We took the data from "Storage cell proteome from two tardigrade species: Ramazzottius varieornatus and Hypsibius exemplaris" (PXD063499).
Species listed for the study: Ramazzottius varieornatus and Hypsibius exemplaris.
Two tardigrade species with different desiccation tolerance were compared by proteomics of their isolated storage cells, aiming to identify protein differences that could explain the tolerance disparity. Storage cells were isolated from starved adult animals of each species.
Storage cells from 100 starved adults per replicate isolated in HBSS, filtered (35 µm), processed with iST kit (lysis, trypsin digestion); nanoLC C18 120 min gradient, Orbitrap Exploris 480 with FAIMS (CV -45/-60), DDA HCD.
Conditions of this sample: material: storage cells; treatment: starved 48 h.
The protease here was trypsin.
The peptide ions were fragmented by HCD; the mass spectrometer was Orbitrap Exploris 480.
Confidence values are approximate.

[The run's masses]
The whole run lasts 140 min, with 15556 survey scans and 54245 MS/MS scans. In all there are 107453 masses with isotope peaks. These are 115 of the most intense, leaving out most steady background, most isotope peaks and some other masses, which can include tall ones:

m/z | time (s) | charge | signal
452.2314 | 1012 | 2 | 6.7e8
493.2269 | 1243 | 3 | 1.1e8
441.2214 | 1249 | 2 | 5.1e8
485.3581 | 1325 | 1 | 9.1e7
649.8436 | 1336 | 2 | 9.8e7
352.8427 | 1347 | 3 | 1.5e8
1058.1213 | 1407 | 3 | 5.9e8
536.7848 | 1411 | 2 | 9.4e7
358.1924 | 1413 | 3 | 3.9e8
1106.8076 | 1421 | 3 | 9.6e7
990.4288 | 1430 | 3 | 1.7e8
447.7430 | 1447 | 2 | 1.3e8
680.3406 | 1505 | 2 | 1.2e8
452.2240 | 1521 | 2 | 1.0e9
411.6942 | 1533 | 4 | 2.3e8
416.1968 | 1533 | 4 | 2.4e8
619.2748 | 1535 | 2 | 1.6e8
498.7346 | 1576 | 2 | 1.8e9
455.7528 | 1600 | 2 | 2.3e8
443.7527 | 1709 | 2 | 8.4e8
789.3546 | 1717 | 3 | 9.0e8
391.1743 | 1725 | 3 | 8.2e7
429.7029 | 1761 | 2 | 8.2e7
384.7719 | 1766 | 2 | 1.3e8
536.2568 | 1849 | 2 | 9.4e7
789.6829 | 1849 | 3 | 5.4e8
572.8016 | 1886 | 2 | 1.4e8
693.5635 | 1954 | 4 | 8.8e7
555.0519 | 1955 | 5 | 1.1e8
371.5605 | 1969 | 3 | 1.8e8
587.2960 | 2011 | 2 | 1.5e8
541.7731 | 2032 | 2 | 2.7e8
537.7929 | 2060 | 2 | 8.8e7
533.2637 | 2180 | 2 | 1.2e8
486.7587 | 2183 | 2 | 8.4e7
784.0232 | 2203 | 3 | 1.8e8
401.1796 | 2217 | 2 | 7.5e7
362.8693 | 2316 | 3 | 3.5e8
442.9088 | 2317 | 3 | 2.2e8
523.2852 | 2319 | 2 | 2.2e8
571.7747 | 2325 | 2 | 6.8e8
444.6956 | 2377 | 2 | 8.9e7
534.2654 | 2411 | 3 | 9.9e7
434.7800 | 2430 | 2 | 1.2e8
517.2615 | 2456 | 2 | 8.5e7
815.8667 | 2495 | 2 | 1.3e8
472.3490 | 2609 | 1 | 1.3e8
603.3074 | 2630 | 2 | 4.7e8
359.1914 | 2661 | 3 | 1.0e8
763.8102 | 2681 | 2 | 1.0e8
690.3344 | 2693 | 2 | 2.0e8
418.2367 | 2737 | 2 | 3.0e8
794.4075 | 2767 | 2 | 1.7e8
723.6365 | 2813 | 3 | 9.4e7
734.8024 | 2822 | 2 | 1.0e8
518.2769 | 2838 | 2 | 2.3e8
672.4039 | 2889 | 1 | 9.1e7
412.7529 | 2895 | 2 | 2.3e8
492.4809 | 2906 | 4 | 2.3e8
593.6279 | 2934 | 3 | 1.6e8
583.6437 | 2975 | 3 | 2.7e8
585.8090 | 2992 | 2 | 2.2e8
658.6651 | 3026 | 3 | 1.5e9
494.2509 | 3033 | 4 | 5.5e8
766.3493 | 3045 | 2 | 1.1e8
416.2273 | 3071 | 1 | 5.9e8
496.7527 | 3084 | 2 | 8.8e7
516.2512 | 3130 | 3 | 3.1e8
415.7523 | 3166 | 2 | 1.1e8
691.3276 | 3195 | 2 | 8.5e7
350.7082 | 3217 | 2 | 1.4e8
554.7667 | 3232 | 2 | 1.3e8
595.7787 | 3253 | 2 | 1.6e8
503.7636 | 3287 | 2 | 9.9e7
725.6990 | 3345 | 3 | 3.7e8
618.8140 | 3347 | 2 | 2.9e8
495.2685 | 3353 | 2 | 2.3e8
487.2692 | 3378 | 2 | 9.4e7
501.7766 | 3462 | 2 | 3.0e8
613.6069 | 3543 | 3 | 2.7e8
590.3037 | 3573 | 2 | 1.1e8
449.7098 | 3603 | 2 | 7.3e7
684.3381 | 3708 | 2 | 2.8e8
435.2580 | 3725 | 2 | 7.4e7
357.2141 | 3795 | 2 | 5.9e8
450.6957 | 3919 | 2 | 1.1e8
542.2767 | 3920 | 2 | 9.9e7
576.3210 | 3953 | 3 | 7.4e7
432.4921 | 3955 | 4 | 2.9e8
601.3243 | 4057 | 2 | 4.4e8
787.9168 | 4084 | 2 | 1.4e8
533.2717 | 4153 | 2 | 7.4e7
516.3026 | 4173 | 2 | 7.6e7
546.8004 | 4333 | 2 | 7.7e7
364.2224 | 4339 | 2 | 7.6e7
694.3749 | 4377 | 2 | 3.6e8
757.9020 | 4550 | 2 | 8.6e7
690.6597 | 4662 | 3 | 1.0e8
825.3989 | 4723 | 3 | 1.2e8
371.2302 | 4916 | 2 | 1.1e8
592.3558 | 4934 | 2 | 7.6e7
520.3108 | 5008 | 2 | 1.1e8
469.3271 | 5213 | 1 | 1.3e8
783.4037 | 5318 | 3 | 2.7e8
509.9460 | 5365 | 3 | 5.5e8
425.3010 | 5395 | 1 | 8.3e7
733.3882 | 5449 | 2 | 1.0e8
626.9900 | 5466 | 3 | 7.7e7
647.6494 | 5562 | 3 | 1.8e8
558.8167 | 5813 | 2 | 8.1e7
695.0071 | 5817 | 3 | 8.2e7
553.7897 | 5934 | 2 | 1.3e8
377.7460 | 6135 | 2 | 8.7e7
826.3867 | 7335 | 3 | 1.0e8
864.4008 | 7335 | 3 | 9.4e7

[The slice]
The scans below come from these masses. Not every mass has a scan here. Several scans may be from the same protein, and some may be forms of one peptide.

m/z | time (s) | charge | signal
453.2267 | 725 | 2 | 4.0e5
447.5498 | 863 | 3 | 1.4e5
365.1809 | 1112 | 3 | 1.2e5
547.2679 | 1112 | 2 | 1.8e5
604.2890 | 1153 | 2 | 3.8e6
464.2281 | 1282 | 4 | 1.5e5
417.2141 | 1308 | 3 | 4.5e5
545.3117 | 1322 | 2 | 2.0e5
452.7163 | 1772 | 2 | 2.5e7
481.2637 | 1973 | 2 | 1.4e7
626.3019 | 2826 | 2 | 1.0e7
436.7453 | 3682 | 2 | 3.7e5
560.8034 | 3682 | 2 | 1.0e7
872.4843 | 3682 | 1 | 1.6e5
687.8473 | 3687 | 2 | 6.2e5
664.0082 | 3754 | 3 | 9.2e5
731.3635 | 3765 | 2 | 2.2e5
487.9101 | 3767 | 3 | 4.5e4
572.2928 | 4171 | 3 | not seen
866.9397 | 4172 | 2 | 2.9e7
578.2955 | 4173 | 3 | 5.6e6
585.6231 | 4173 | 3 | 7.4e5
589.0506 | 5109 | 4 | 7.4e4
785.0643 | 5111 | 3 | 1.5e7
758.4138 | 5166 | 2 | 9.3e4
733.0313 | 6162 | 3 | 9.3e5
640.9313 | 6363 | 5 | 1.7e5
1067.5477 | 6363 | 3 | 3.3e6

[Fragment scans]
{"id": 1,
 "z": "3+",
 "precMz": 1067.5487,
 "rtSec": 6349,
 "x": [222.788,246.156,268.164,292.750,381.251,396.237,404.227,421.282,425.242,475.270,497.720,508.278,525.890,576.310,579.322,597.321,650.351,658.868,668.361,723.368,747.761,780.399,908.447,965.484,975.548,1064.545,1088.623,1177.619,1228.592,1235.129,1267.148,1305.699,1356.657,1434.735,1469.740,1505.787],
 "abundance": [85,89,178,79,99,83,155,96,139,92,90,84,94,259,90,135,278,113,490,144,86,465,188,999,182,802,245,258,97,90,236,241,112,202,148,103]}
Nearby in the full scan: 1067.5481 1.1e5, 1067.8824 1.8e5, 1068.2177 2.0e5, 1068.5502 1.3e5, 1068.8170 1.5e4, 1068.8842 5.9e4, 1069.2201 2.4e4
Ranking:
1. APVIDTAPPIISTGASGM[Oxidation]AEQIVGQGFTASAAR 0.99
Source protein: CAHS12 (RvY_13011-1, A0A1D1VNN8)
Annotated peaks: 246.156 y2, 404.227 y4, 475.270 y5, 576.310 y6, 723.368 y7, 780.399 y8, 908.447 y9, 965.484 y10, 1064.545 y11, 1177.619 y12, 1305.699 y13, 1434.735 y14, 1505.787 y15, 1267.148 y26²⁺, 268.164 b3, 381.251 b4, 597.321 b6, 668.361 b7, 975.548 b10, 1088.623 b11, 579.322 b6-H2O, 650.351 b7-H2O, 421.282 PPII internal, 425.242 PVID internal

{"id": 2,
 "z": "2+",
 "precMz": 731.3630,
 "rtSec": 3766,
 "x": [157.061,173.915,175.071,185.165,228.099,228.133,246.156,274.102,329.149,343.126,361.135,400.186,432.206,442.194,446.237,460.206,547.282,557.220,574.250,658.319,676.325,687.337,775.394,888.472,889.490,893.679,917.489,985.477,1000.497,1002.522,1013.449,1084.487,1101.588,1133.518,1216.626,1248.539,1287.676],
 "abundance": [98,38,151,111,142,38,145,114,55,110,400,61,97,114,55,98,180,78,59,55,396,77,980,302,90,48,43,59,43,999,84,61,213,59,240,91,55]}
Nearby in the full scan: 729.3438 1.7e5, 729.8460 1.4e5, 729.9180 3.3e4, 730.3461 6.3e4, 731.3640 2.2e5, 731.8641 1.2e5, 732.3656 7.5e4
Ranking:
1. SSADVNIVETAEAR 0.99
Source protein: CAHS12 (RvY_13011-1, A0A1D1VNN8)
Annotated peaks: 246.156 y2, 446.237 y4, 547.282 y5, 676.325 y6, 775.394 y7, 888.472 y8, 1002.522 y9, 1101.588 y10, 1216.626 y11, 175.071 b2, 361.135 b4, 460.206 b5, 574.250 b6, 687.337 b7, 658.319 y6-H2O, 157.061 b2-H2O, 228.099 b3-H2O, 343.126 b4-H2O, 442.194 b5-H2O, 557.220 b6-NH3, 432.206 a5, 228.133 NI internal, 274.102 SAD internal

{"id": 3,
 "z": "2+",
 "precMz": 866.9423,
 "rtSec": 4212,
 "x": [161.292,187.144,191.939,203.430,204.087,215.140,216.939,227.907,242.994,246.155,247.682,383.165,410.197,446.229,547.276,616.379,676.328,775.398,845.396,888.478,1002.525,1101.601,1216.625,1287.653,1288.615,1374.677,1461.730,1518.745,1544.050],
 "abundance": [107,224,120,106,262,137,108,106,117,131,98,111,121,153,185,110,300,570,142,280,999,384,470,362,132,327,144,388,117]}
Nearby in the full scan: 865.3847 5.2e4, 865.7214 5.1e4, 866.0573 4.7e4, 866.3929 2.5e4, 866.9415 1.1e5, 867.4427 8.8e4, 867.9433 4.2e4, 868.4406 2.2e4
Relative to scan 2, this peptide measures about 271.16 Da heavier. Recurring here: that scan's y2, y5, y6, y7, y8, y9, y10 and y11. Moved by the same mass: that scan's b2 to 446.229 (b5 here), b6 to 845.396 (b9 here).
Ranking:
1. ITGSSADVNIVETAEAR 0.99
Source protein: CAHS12 (RvY_13011-1, A0A1D1VNN8)
Annotated peaks: 246.155 y2, 547.276 y5, 676.328 y6, 775.398 y7, 888.478 y8, 1002.525 y9, 1101.601 y10, 1216.625 y11, 1374.677 y13, 1461.730 y14, 1518.745 y15, 215.140 b2, 446.229 b5, 845.396 b9, 1287.653 b13, 187.144 a2

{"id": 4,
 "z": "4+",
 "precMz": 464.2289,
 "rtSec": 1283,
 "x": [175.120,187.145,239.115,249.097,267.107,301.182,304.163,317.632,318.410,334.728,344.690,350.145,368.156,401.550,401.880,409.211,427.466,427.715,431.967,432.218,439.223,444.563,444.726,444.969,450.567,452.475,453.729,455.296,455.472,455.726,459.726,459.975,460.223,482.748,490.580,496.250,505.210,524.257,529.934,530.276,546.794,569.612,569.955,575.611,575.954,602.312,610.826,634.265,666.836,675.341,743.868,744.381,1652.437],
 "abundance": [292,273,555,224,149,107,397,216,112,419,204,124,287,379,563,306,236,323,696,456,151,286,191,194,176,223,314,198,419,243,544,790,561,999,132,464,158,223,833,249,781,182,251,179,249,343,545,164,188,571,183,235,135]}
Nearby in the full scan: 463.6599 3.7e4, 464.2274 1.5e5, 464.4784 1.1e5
Ranking:
1. [Acetyl]-SHTHEQKFERVEER 0.99
Source protein: CAHS12 (RvY_13011-1, A0A1D1VNN8)
Annotated peaks: 175.120 y1, 304.163 y2, 344.690 y5²⁺, 409.211 y6²⁺, 482.748 y7²⁺, 546.794 y8²⁺, 610.826 y9²⁺, 675.341 y10²⁺, 450.567 y10³⁺, 743.868 y11²⁺, 496.250 y11³⁺, 529.934 y12³⁺, 575.611 y13³⁺, 431.967 y13⁴⁺, 267.107 b2, 368.156 b3, 505.210 b4, 634.265 b5, 317.632 b5²⁺, 602.312 y9-NH3²⁺, 666.836 y10-NH3²⁺, 249.097 b2-H2O, 350.145 b3-H2O, 239.115 a2, 459.726 prec-H2O⁴⁺, 459.975 prec-NH3⁴⁺, 432.218 y13⁴⁺ iso1, 460.223 prec-NH3⁴⁺ iso1

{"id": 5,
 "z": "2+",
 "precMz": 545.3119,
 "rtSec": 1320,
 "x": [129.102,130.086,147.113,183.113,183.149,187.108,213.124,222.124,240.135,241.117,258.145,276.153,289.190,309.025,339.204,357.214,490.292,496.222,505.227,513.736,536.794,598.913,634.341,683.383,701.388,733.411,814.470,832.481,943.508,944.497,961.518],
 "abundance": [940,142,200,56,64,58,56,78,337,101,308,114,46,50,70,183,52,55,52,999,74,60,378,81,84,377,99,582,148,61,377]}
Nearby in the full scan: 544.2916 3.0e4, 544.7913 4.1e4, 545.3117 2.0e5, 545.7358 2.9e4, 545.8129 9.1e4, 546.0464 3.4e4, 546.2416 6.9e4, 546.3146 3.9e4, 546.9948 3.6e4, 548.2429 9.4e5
Ranking:
1. KEVVGSTIEK 0.99
Source protein: CAHS12 (RvY_13011-1, A0A1D1VNN8)
Annotated peaks: 147.113 y1, 276.153 y2, 490.292 y4, 634.341 y6, 733.411 y7, 832.481 y8, 961.518 y9, 258.145 b2, 357.214 b3, 701.388 b7, 814.470 b8, 943.508 b9, 129.102 y1-H2O, 130.086 y1-NH3, 944.497 y9-NH3, 240.135 b2-H2O, 241.117 b2-NH3, 339.204 b3-H2O, 683.383 b7-H2O, 536.794 prec-NH3²⁺

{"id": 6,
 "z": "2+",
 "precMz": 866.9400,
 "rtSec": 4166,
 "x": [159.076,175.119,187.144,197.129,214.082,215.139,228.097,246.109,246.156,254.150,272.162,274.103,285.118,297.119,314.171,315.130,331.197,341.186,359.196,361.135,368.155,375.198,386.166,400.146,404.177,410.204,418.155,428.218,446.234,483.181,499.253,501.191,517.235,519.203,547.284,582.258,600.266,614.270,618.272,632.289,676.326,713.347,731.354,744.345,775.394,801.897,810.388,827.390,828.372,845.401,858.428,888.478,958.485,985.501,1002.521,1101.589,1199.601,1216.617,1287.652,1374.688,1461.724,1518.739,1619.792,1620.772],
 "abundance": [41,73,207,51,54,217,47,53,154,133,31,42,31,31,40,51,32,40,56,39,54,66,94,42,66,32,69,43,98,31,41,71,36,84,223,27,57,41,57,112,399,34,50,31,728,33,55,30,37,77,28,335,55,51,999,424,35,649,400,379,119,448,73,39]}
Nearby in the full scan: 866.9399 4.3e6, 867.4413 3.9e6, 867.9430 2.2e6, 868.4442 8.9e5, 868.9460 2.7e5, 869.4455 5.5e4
Same precursor as scan 3. Recurring here: that scan's y7, y8, y9, y10, y11, y13, y14 and y15.
Ranking:
1. ITGSSADVNIVETAEAR 0.99
Source protein: CAHS12 (RvY_13011-1, A0A1D1VNN8)
Annotated peaks: 175.119 y1, 246.156 y2, 375.198 y3, 446.234 y4, 547.284 y5, 676.326 y6, 775.394 y7, 888.478 y8, 1002.521 y9, 1101.589 y10, 1216.617 y11, 1374.688 y13, 1461.724 y14, 1518.739 y15, 1619.792 y16, 215.139 b2, 272.162 b3, 359.196 b4, 632.289 b7, 731.354 b8, 845.401 b9, 958.485 b10, 1287.652 b13, 985.501 y9-NH3, 1199.601 y11-NH3, 197.129 b2-H2O, 254.150 b3-H2O, 341.186 b4-H2O, 428.218 b5-H2O, 499.253 b6-H2O, 713.347 b8-H2O, 827.390 b9-H2O, 828.372 b9-NH3, 187.144 a2, 331.197 a4, 858.428 prec-NH3²⁺, 159.076 TG internal, 228.097 TGS-H2O internal, 246.109 TGS internal, 274.103 SAD internal, 361.135 SSAD internal

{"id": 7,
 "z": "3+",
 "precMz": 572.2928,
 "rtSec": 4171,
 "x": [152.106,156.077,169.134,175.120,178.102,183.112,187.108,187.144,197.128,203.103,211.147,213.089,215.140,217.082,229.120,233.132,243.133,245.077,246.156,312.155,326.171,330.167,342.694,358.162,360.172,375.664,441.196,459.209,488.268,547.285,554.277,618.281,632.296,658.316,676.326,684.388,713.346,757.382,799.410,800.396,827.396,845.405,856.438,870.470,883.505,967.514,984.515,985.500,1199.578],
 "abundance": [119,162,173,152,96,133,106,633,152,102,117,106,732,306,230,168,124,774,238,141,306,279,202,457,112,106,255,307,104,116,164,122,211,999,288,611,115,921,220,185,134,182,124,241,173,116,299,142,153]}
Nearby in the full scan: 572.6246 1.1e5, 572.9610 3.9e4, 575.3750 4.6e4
Compared with scan 6, this peptide measures about 18.01 Da lighter. Shared peaks include that scan's b2, b7, b9, y1, y2 and y5. Moved by the same mass: that scan's y6 to 658.316, y7 to 757.382, y8 to 870.470, y9 to 984.515.
Ranking:
1. ITGSSADVNIVE[Dehydrated]TAEAR 0.80
2. something unlisted 0.20
Source protein: CAHS12 (RvY_13011-1, A0A1D1VNN8), if the peptide is right
Annotated peaks: 175.120 y1, 246.156 y2, 547.285 y5, 658.316 y6, 757.382 y7, 870.470 y8, 984.515 y9, 215.140 b2, 632.296 b7, 845.405 b9, 197.128 b2-H2O, 713.346 b8-H2O, 827.396 b9-H2O, 187.144 a2, 213.089 E[Dehydrated]T internal, 312.155 VE[Dehydrated]T internal

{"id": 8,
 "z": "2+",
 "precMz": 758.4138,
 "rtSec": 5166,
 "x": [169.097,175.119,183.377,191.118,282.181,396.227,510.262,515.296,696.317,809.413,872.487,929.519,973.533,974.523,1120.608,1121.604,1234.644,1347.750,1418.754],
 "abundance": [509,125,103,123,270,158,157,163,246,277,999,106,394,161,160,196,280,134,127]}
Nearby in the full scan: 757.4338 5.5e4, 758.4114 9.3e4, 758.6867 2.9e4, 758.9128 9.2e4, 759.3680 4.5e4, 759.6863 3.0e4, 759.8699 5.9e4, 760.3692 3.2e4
Ranking:
1. PALNFTPTDATLVR 0.99
Source protein: CAHS12 (RvY_13011-1, A0A1D1VNN8)
Annotated peaks: 175.119 y1, 872.487 y8, 973.533 y9, 1120.608 y10, 1234.644 y11, 1418.754 y13, 169.097 b2, 282.181 b3, 396.227 b4, 1121.604 y10 iso1

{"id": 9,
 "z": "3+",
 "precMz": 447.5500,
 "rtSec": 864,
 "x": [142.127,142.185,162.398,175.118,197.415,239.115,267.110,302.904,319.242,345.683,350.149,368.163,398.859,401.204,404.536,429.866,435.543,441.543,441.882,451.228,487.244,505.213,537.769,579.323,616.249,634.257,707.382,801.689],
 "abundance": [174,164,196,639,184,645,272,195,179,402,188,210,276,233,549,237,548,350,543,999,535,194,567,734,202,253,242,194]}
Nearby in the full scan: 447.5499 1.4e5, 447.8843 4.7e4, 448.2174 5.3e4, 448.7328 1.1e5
Compared with scan 4, this peptide measures about 513.26 Da lighter. The peaks in common include that scan's b2, b4, b5 and y1. Shifted by that mass, divided by the ion's charge: scan 4's y11²⁺ to 487.244 (y7²⁺ here), y13³⁺ to 404.536 (y9³⁺ here).
Ranking:
1. [Acetyl]-SHTHEQKFER 0.99
Source protein: CAHS12 (RvY_13011-1, A0A1D1VNN8)
Annotated peaks: 175.118 y1, 451.228 y3, 579.323 y4, 707.382 y5, 487.244 y7²⁺, 537.769 y8²⁺, 404.536 y9³⁺, 267.110 b2, 505.213 b4, 634.257 b5, 345.683 y5-NH3²⁺, 350.149 b3-H2O, 616.249 b5-H2O, 239.115 a2, 441.543 prec-H2O³⁺, 441.882 prec-H2O³⁺ iso1

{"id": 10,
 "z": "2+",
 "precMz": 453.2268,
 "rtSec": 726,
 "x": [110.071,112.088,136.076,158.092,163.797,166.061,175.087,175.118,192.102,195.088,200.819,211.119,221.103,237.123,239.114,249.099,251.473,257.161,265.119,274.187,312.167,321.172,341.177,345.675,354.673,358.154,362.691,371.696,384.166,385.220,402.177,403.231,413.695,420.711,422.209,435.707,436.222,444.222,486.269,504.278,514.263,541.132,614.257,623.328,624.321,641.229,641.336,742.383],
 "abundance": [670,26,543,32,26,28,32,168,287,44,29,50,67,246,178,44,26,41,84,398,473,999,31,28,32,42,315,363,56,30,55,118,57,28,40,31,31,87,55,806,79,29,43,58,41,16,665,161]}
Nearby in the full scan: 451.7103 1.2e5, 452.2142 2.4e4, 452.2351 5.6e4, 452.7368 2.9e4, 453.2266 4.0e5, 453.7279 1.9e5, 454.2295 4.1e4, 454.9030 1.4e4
Ranking:
1. YTHTEVR 0.99
Source protein: CAHS12 (RvY_13011-1, A0A1D1VNN8)
Annotated peaks: 175.118 y1, 274.187 y2, 403.231 y3, 504.278 y4, 641.336 y5, 321.172 y5²⁺, 742.383 y6, 371.696 y6²⁺, 265.119 b2, 402.177 b3, 158.092 y1-NH3, 257.161 y2-NH3, 385.220 y3-H2O, 486.269 y4-H2O, 623.328 y5-H2O, 312.167 y5-H2O²⁺, 362.691 y6-H2O²⁺, 384.166 b3-H2O, 614.257 b5-H2O, 237.123 a2, 444.222 prec-H2O²⁺, 211.119 TH-CO internal, 221.103 TH-H2O internal, 239.114 TH internal, 110.071 imm. H, 112.088 imm. R-NH3, 136.076 imm. Y

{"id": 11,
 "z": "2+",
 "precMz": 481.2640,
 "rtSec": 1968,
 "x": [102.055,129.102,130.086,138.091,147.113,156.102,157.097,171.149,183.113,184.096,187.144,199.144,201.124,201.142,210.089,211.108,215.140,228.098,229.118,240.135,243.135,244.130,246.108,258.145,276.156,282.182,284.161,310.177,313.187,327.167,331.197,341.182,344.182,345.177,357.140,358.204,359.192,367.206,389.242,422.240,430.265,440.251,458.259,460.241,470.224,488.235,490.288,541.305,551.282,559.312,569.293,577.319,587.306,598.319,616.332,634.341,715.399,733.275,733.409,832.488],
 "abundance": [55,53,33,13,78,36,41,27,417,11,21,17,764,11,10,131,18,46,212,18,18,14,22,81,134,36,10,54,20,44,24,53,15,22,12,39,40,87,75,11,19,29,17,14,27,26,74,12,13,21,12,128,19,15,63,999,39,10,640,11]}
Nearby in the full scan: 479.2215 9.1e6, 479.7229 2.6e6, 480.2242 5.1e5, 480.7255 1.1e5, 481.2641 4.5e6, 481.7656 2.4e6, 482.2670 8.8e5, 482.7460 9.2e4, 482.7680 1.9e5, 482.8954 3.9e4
Against scan 5, this peptide measures about 128.10 Da lighter. Recurring here: that scan's y1, y2, y4, y6 and y7. Moved by the same mass: that scan's b3 to 229.118 (b2 here).
Ranking:
1. EVVGSTIEK 0.99
Source protein: CAHS12 (RvY_13011-1, A0A1D1VNN8)
Annotated peaks: 147.113 y1, 276.156 y2, 389.242 y3, 490.288 y4, 577.319 y5, 634.341 y6, 733.409 y7, 367.206 y7²⁺, 229.118 b2, 129.102 y1-H2O, 130.086 y1-NH3, 258.145 y2-H2O, 559.312 y5-H2O, 616.332 y6-H2O, 715.399 y7-H2O, 358.204 y7-H2O²⁺, 211.108 b2-H2O, 310.177 b3-H2O, 102.055 a1, 201.124 a2, 157.097 VG internal, 171.149 VV-CO internal, 187.144 TI-CO internal, 199.144 VV internal, 215.140 TI internal, 228.098 GST-H2O internal, 243.135 IE internal, 244.130 VGS internal, 246.108 GST internal, 344.182 TIE internal, 345.177 VGST internal, 359.192 GSTI internal

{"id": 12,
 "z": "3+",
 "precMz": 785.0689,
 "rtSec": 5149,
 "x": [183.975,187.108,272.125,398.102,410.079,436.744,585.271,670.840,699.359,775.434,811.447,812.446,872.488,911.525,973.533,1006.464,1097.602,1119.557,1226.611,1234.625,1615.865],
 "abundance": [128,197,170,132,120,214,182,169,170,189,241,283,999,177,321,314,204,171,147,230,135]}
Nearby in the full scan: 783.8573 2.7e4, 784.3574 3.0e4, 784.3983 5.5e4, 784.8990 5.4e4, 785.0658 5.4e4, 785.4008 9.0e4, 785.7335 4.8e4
Against scan 8, the neutral mass is about 837.37 Da heavier. The peaks in common include scan 8's y8 and y9. Moved by the same mass: that scan's b2 to 1006.464 (b11 here), b3 to 1119.557 (b12 here).
Ranking:
1. VGVDTGHGDPALNFTPTDATLVR 0.60
2. something unlisted 0.40
Source protein: CAHS12 (RvY_13011-1, A0A1D1VNN8), if the peptide is right
Annotated peaks: 775.434 y7, 872.488 y8, 436.744 y8²⁺, 973.533 y9, 1006.464 b11, 1119.557 b12, 272.125 GVD internal

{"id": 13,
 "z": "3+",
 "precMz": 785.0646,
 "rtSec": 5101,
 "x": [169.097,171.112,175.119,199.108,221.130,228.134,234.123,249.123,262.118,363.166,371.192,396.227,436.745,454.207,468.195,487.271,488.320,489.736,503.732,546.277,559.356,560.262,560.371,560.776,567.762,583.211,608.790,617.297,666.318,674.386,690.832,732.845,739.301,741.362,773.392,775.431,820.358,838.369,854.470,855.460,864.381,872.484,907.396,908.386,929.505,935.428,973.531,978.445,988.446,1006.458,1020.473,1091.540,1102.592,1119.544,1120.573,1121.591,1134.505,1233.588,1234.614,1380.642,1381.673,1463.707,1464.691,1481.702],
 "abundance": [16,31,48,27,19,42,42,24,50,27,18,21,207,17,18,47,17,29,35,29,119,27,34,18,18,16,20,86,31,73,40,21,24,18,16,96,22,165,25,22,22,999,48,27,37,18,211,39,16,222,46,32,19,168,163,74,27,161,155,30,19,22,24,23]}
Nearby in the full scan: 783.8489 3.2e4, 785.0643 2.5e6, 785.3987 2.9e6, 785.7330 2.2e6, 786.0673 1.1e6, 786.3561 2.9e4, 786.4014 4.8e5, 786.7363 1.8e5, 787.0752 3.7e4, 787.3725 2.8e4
Against scan 8, this peptide measures about 837.36 Da heavier. The peaks in common include scan 8's y1, y8 and y9. Moved by the same mass: scan 8's b2 to 1006.458 (b11 here), b3 to 1119.544 (b12 here), b4 to 1233.588 (b13 here).
Ranking:
1. VGVDTGHGDPALNFTPTDATLVR 0.99
Source protein: CAHS12 (RvY_13011-1, A0A1D1VNN8)
Annotated peaks: 175.119 y1, 488.320 y4, 559.356 y5, 674.386 y6, 775.431 y7, 872.484 y8, 436.745 y8²⁺, 973.531 y9, 487.271 y9²⁺, 371.192 b4, 666.318 b7, 838.369 b9, 935.428 b10, 1006.458 b11, 503.732 b11²⁺, 1119.544 b12, 1233.588 b13, 617.297 b13²⁺, 1380.642 b14, 690.832 b14²⁺, 1481.702 b15, 741.362 b15²⁺, 854.470 y8-H2O, 855.460 y8-NH3, 1102.592 y10-H2O, 820.358 b9-H2O, 988.446 b11-H2O, 732.845 b15-NH3²⁺, 169.097 PA internal, 171.112 TP-CO internal, 199.108 TP internal, 221.130 FT-CO internal, 228.134 LN internal, 234.123 NF-CO internal, 249.123 FT internal, 262.118 NF internal, 363.166 NFT internal, 396.227 PALN internal

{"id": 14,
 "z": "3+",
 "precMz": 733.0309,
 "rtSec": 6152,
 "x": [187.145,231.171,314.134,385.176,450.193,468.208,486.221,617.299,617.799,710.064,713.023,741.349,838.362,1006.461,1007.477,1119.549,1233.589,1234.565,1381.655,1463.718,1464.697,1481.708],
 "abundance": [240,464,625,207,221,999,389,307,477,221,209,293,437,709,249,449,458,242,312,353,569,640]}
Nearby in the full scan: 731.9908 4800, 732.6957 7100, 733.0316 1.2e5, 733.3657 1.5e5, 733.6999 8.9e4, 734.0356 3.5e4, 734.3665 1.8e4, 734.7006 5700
Relative to scan 13, this peptide measures about 156.10 Da lighter. The peaks in common include scan 13's b11, b12, b13, b13²⁺, b15 and b15²⁺.
Ranking:
1. VGVDTGHGDPALNFTPTDATLV 0.90
Source protein: CAHS12 (RvY_13011-1, A0A1D1VNN8)
Annotated peaks: 231.171 y2, 1006.461 b11, 1119.549 b12, 1233.589 b13, 617.299 b13²⁺, 1481.708 b15, 741.349 b15²⁺, 314.134 PTD internal, 486.221 PTDAT internal

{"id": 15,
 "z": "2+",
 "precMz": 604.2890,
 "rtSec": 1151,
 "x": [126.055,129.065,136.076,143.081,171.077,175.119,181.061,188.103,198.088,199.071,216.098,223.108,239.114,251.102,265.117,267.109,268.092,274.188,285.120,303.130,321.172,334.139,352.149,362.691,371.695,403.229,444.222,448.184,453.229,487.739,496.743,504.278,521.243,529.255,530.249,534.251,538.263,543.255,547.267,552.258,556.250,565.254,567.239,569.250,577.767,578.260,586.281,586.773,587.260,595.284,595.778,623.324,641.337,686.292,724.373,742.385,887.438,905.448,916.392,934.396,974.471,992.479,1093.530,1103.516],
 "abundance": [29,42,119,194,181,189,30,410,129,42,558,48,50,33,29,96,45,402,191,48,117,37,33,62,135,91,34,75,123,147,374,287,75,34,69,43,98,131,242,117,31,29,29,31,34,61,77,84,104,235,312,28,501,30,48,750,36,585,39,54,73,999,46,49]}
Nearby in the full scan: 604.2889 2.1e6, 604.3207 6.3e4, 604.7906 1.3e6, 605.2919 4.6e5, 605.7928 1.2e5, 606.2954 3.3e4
Against scan 10, this peptide measures about 302.12 Da heavier. The peaks in common include scan 10's y1, y2, y3, y4, y5, y5²⁺, y6 and y6²⁺. Shifted by that mass: scan 10's b2 to 567.239 (b5 here).
Ranking:
1. NTSYTHTEVR 0.99
Source protein: CAHS12 (RvY_13011-1, A0A1D1VNN8)
Annotated peaks: 175.119 y1, 274.188 y2, 403.229 y3, 504.278 y4, 641.337 y5, 321.172 y5²⁺, 742.385 y6, 371.695 y6²⁺, 905.448 y7, 453.229 y7²⁺, 992.479 y8, 496.743 y8²⁺, 1093.530 y9, 547.267 y9²⁺, 216.098 b2, 303.130 b3, 567.239 b5, 934.396 b8, 623.324 y5-H2O, 724.373 y6-H2O, 362.691 y6-H2O²⁺, 887.438 y7-H2O, 444.222 y7-H2O²⁺, 974.471 y8-H2O, 487.739 y8-H2O²⁺, 538.263 y9-H2O²⁺, 198.088 b2-H2O, 199.071 b2-NH3, 285.120 b3-H2O, 448.184 b4-H2O, 686.292 b6-H2O, 188.103 a2, 595.284 prec-H2O²⁺, 595.778 prec-NH3²⁺, 223.108 SY-CO internal, 239.114 TH internal, 251.102 SY internal, 265.117 YT internal, 334.139 TSY-H2O internal, 352.149 TSY internal, 136.076 imm. Y

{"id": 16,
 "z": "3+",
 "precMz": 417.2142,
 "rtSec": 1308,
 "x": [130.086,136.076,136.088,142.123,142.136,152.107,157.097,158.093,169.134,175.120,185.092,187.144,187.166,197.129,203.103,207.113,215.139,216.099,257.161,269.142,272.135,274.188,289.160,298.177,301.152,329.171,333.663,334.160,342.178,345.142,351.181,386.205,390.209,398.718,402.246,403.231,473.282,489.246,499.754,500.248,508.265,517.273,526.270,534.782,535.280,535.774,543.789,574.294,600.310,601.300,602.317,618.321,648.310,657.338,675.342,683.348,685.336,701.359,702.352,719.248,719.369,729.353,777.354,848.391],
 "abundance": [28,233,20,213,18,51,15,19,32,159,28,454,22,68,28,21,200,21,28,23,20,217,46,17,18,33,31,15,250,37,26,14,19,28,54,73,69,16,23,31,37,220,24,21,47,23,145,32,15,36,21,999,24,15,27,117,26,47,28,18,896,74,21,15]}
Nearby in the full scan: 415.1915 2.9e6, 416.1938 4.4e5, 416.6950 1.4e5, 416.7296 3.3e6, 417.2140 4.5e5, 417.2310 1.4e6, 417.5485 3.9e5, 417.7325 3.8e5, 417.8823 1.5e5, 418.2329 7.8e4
Ranking:
1. YAREQEAINR 0.95
Source protein: CAHS12 (RvY_13011-1, A0A1D1VNN8)
Annotated peaks: 175.120 y1, 289.160 y2, 402.246 y3, 473.282 y4, 602.317 y5, 508.265 y8²⁺, 543.789 y9²⁺, 648.310 b5, 777.354 b6, 848.391 b7, 158.093 y1-NH3, 272.135 y2-NH3, 499.754 y8-NH3²⁺, 534.782 y9-H2O²⁺, 535.280 y9-NH3²⁺, 207.113 a2, 136.076 imm. Y

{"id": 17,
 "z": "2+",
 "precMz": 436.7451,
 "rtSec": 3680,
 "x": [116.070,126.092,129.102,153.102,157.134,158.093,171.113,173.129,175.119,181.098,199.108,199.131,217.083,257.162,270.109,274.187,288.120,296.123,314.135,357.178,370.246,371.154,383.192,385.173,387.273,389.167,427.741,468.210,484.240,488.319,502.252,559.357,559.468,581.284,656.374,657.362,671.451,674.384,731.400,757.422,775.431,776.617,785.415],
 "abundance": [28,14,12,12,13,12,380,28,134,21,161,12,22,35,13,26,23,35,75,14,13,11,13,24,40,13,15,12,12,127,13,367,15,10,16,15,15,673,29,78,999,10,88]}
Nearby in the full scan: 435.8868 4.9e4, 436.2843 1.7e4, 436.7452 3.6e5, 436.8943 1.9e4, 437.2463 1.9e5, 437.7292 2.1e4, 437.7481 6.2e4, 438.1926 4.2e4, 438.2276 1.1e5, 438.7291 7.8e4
Compared with scan 13, this peptide measures about 1480.70 Da lighter. The peaks in common include that scan's y1, y4, y5, y6 and y7.
Ranking:
1. PTDATLVR 0.99
Source protein: CAHS12 (RvY_13011-1, A0A1D1VNN8)
Annotated peaks: 175.119 y1, 274.187 y2, 387.273 y3, 488.319 y4, 559.357 y5, 674.384 y6, 775.431 y7, 199.108 b2, 314.135 b3, 385.173 b4, 158.093 y1-NH3, 257.162 y2-NH3, 370.246 y3-NH3, 656.374 y6-H2O, 657.362 y6-NH3, 757.422 y7-H2O, 181.098 b2-H2O, 296.123 b3-H2O, 468.210 b5-H2O, 171.113 a2, 357.178 a4, 427.741 prec-H2O²⁺, 217.083 TD internal, 270.109 TDA-H2O internal, 288.120 TDA internal, 389.167 TDAT internal

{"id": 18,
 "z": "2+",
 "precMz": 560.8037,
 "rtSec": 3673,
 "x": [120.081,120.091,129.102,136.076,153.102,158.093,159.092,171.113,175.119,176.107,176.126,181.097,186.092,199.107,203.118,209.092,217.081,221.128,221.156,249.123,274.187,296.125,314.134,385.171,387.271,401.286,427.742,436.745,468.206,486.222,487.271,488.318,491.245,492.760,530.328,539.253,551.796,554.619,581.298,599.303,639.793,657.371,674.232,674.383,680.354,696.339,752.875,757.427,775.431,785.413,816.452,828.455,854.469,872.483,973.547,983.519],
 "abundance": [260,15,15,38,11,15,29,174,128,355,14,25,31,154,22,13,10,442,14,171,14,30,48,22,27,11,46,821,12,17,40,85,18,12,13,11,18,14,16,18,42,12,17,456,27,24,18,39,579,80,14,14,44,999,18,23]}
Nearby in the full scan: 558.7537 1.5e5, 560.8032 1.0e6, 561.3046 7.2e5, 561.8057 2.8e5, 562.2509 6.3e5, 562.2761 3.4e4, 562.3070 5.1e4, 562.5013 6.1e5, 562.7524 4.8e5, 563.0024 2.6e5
Compared with scan 17, the neutral mass is about 248.12 Da heavier. The two peak together, so the shorter may have broken off the longer in the ion source. Shared peaks include scan 17's y1, y2, y3, y4, y6 and y7.
Ranking:
1. FTPTDATLVR 0.99
Source protein: CAHS12 (RvY_13011-1, A0A1D1VNN8)
Annotated peaks: 175.119 y1, 274.187 y2, 387.271 y3, 488.318 y4, 674.383 y6, 775.431 y7, 872.483 y8, 436.745 y8²⁺, 487.271 y9²⁺, 249.123 b2, 158.093 y1-NH3, 757.427 y7-H2O, 854.469 y8-H2O, 427.742 y8-H2O²⁺, 221.128 a2, 551.796 prec-H2O²⁺, 171.113 TP-CO internal, 181.097 TP-H2O internal, 199.107 TP internal, 217.081 TD internal, 296.125 PTD-H2O internal, 314.134 PTD internal, 385.171 PTDA internal, 486.222 PTDAT internal, 599.303 PTDATL internal, 120.081 imm. F

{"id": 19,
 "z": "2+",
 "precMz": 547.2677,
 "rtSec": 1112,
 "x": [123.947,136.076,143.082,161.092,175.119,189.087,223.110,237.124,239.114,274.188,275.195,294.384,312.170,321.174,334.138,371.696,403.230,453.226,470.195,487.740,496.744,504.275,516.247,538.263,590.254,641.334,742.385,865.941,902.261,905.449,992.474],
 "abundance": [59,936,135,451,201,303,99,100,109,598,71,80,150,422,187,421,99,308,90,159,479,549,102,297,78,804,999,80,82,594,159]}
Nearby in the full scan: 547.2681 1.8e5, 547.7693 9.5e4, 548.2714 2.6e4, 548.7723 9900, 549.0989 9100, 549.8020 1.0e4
Against scan 15, the neutral mass is about 114.04 Da lighter. Shared peaks include scan 15's y5, y5²⁺, y6, y6²⁺, y7, y7²⁺, y8 and y8²⁺. Moved by the same mass: scan 15's b3 to 189.087 (b2 here).
Ranking:
1. TSYTHTEVR 0.99
Source protein: CAHS12 (RvY_13011-1, A0A1D1VNN8)
Annotated peaks: 175.119 y1, 274.188 y2, 403.230 y3, 504.275 y4, 641.334 y5, 321.174 y5²⁺, 742.385 y6, 371.696 y6²⁺, 905.449 y7, 453.226 y7²⁺, 992.474 y8, 496.744 y8²⁺, 189.087 b2, 590.254 b5, 312.170 y5-H2O²⁺, 487.740 y8-H2O²⁺, 334.138 b3-H2O, 161.092 a2, 538.263 prec-H2O²⁺, 239.114 TH internal, 136.076 imm. Y

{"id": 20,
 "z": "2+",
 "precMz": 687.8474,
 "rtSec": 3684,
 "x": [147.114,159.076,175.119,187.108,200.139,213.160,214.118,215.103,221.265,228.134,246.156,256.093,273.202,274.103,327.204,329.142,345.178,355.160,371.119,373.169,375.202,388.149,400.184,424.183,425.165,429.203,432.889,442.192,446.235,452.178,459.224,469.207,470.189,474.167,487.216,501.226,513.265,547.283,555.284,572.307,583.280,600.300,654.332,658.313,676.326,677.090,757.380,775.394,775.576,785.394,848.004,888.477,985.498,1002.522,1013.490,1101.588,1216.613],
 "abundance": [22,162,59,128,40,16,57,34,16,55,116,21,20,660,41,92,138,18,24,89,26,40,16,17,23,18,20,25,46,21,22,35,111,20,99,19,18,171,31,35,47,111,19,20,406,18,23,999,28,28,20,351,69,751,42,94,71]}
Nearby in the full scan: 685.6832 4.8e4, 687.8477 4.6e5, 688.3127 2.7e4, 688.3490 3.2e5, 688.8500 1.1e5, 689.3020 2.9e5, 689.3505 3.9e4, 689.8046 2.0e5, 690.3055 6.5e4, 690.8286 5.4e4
Relative to scan 2, this peptide measures about 87.03 Da lighter. The peaks in common include scan 2's y4, y5, y6, y7, y8, y9, y10 and y11. Moved by the same mass: scan 2's b4 to 274.103 (b3 here), b5 to 373.169 (b4 here), b6 to 487.216 (b5 here), b7 to 600.300 (b6 here).
Ranking:
1. SADVNIVETAEAR 0.99
Source protein: CAHS12 (RvY_13011-1, A0A1D1VNN8)
Annotated peaks: 175.119 y1, 246.156 y2, 375.202 y3, 446.235 y4, 547.283 y5, 676.326 y6, 775.394 y7, 888.477 y8, 1002.522 y9, 1101.588 y10, 1216.613 y11, 159.076 b2, 274.103 b3, 373.169 b4, 487.216 b5, 600.300 b6, 658.313 y6-H2O, 757.380 y7-H2O, 985.498 y9-NH3, 256.093 b3-H2O, 355.160 b4-H2O, 469.207 b5-H2O, 470.189 b5-NH3, 345.178 a4, 572.307 a6, 187.108 DV-CO internal, 200.139 NI-CO internal, 213.160 IV internal, 214.118 VN internal, 215.103 DV internal, 228.134 NI internal, 327.204 VNI internal, 400.184 ADVN internal

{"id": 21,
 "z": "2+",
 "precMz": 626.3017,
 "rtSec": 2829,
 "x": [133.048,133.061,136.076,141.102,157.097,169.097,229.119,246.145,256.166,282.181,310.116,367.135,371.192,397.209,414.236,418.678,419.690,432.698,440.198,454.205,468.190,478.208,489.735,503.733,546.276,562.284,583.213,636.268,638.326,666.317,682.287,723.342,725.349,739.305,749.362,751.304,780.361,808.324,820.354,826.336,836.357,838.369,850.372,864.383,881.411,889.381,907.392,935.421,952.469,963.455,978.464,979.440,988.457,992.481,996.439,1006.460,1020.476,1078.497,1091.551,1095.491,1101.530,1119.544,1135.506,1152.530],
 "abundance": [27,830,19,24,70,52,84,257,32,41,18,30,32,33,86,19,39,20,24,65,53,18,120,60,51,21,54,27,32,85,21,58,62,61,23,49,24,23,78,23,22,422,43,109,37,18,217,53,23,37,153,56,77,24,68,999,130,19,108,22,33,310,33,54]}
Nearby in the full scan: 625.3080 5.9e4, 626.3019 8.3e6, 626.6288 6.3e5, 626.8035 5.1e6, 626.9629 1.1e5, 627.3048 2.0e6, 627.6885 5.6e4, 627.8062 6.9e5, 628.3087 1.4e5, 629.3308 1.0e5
Compared with scan 13, this peptide measures about 1101.58 Da lighter. Recurring here: scan 13's b4, b7, b9, b10, b11, b11²⁺ and b12.
Ranking:
1. VGVDTGHGDPALN 0.99
Source protein: CAHS12 (RvY_13011-1, A0A1D1VNN8)
Annotated peaks: 133.061 y1, 246.145 y2, 414.236 y4, 780.361 y8, 881.411 y9, 996.439 y10, 1152.530 y12, 157.097 b2, 256.166 b3, 371.192 b4, 666.317 b7, 723.342 b8, 838.369 b9, 419.690 b9²⁺, 935.421 b10, 1006.460 b11, 503.733 b11²⁺, 1119.544 b12, 229.119 y2-NH3, 397.209 y4-NH3, 864.383 y9-NH3, 432.698 y9-NH3²⁺, 1135.506 y12-NH3, 820.354 b9-H2O, 988.457 b11-H2O, 1101.530 b12-H2O, 638.326 a7, 978.464 a11, 1091.551 a12, 141.102 PA-CO internal, 169.097 PA internal, 282.181 PAL internal, 310.116 HGD internal, 367.135 GHGD internal

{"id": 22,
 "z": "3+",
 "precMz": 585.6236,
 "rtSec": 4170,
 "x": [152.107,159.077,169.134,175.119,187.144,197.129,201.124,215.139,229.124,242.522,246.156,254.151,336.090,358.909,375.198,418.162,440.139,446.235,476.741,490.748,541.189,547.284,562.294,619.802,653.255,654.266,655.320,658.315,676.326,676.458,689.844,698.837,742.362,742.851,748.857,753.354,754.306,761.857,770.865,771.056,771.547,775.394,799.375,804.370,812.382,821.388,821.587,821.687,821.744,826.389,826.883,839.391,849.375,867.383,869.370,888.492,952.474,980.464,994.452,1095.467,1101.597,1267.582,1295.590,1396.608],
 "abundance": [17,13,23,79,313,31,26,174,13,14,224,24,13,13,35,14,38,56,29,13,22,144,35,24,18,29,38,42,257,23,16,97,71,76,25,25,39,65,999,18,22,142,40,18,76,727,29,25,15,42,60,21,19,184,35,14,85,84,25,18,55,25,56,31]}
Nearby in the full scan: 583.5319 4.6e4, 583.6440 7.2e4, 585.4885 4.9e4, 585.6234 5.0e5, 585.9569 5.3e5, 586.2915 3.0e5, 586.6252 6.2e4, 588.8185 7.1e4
Compared with scan 3, the neutral mass is about 21.98 Da heavier. Recurring here: scan 3's b2, y2, y5, y6, y7 and y10. Moved by the same mass: scan 3's b9 to 867.383.
Ranking:
1. ITGSSADVNIVETAEAR plus a sodium ion in place of a proton (+21.982 Da), site not determined 0.90
Source protein: CAHS12 (RvY_13011-1, A0A1D1VNN8)
Annotated peaks: 175.119 y1, 246.156 y2, 375.198 y3, 446.235 y4, 547.284 y5, 676.326 y6, 775.394 y7, 1101.597 y10, 619.802 y11²⁺, 655.320 y12²⁺, 698.837 y13²⁺, 770.865 y15²⁺, 821.388 y16²⁺, 215.139 b2, 654.266 b7, 867.383 b9, 980.464 b10, 658.315 y6-H2O, 761.857 y15-H2O²⁺, 812.382 y16-H2O²⁺, 197.129 b2-H2O, 254.151 b3-H2O, 849.375 b9-H2O, 187.144 a2, 839.391 a9, 952.474 a10, 159.077 TG internal

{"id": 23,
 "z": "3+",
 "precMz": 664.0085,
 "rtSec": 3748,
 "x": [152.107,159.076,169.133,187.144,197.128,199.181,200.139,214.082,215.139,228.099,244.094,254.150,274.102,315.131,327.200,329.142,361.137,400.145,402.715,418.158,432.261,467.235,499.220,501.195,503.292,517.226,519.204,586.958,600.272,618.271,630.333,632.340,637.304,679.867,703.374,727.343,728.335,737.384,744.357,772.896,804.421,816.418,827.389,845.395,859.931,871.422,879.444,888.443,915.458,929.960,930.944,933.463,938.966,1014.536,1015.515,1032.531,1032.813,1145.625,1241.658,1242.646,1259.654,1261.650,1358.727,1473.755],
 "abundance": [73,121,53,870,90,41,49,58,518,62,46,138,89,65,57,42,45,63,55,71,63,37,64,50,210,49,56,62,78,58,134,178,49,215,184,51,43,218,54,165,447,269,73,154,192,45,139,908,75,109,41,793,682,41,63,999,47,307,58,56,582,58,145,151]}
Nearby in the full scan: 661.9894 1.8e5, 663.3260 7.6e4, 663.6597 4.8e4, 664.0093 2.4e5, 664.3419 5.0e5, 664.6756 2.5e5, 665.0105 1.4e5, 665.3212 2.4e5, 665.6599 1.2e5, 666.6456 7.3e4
Compared with scan 3, this peptide measures about 257.13 Da heavier. Shared peaks include scan 3's b2 and b9. Shifted by that mass: that scan's y2 to 503.292 (y4 here), y5 to 804.421 (y7 here), y6 to 933.463 (y8 here), y7 to 1032.531 (y9 here), y8 to 1145.625 (y10 here).
Ranking:
1. ITGSSADVNIVETAEAREK 0.99
Source protein: CAHS12 (RvY_13011-1, A0A1D1VNN8)
Annotated peaks: 432.261 y3, 503.292 y4, 632.340 y5, 703.374 y6, 804.421 y7, 402.715 y7²⁺, 933.463 y8, 467.235 y8²⁺, 1032.531 y9, 1145.625 y10, 1259.654 y11, 630.333 y11²⁺, 1358.727 y12, 679.867 y12²⁺, 1473.755 y13, 737.384 y13²⁺, 772.896 y14²⁺, 816.418 y15²⁺, 859.931 y16²⁺, 888.443 y17²⁺, 938.966 y18²⁺, 215.139 b2, 845.395 b9, 915.458 y8-H2O, 1015.515 y9-NH3, 1241.658 y11-H2O, 879.444 y17-H2O²⁺, 929.960 y18-H2O²⁺, 197.128 b2-H2O, 254.150 b3-H2O, 827.389 b9-H2O, 187.144 a2, 159.076 TG internal, 274.102 SAD internal, 327.200 VNI internal, 361.137 SSAD internal

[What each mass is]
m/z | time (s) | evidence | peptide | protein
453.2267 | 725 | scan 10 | YTHTEVR | CAHS12 (A0A1D1VNN8)
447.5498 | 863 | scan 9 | [Acetyl]-SHTHEQKFER | CAHS12 (A0A1D1VNN8)
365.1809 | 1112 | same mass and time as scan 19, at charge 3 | TSYTHTEVR | CAHS12 (A0A1D1VNN8)
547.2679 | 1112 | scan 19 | TSYTHTEVR | CAHS12 (A0A1D1VNN8)
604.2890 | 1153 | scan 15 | NTSYTHTEVR | CAHS12 (A0A1D1VNN8)
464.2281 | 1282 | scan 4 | [Acetyl]-SHTHEQKFERVEER | CAHS12 (A0A1D1VNN8)
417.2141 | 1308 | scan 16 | YAREQEAINR | CAHS12 (A0A1D1VNN8)
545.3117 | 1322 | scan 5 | KEVVGSTIEK | CAHS12 (A0A1D1VNN8)
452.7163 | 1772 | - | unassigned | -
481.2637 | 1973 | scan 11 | EVVGSTIEK | CAHS12 (A0A1D1VNN8)
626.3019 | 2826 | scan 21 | VGVDTGHGDPALN | CAHS12 (A0A1D1VNN8)
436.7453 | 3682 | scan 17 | PTDATLVR | CAHS12 (A0A1D1VNN8)
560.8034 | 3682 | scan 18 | FTPTDATLVR | CAHS12 (A0A1D1VNN8)
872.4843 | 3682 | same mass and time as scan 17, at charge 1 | PTDATLVR | CAHS12 (A0A1D1VNN8)
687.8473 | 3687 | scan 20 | SADVNIVETAEAR | CAHS12 (A0A1D1VNN8)
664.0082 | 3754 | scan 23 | ITGSSADVNIVETAEAREK | CAHS12 (A0A1D1VNN8)
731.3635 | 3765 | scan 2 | SSADVNIVETAEAR | CAHS12 (A0A1D1VNN8)
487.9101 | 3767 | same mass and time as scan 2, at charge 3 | SSADVNIVETAEAR | CAHS12 (A0A1D1VNN8)
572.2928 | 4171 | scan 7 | ITGSSADVNIVE[Dehydrated]TAEAR (uncertain) | CAHS12 (A0A1D1VNN8), if the peptide is right
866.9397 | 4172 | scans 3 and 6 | ITGSSADVNIVETAEAR | CAHS12 (A0A1D1VNN8)
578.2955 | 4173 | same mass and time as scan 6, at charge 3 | ITGSSADVNIVETAEAR | CAHS12 (A0A1D1VNN8)
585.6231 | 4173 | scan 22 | ITGSSADVNIVETAEAR + a sodium ion in place of a proton (+21.982 Da) (site open) | CAHS12 (A0A1D1VNN8)
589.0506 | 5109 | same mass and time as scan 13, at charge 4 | VGVDTGHGDPALNFTPTDATLVR | CAHS12 (A0A1D1VNN8)
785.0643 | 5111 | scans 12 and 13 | VGVDTGHGDPALNFTPTDATLVR | CAHS12 (A0A1D1VNN8)
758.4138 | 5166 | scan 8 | PALNFTPTDATLVR | CAHS12 (A0A1D1VNN8)
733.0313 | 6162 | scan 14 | VGVDTGHGDPALNFTPTDATLV | CAHS12 (A0A1D1VNN8)
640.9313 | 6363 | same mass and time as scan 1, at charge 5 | APVIDTAPPIISTGASGM[Oxidation]AEQIVGQGFTASAAR | CAHS12 (A0A1D1VNN8)
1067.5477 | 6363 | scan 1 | APVIDTAPPIISTGASGM[Oxidation]AEQIVGQGFTASAAR | CAHS12 (A0A1D1VNN8)

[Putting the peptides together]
- Scans 1, 2, 3, 4, 5, 6, 8, 9, 10, 11, 13, 14, 15, 16, 17, 18, 19, 20, 21, 22 and 23: 19 peptides of CAHS12 (RvY_13011-1, A0A1D1VNN8). These scans cover residues 2-15, 28-50, 98-159, 167-176 and 216-225 of its 297 residues. Scans 7 and 12 may belong here too.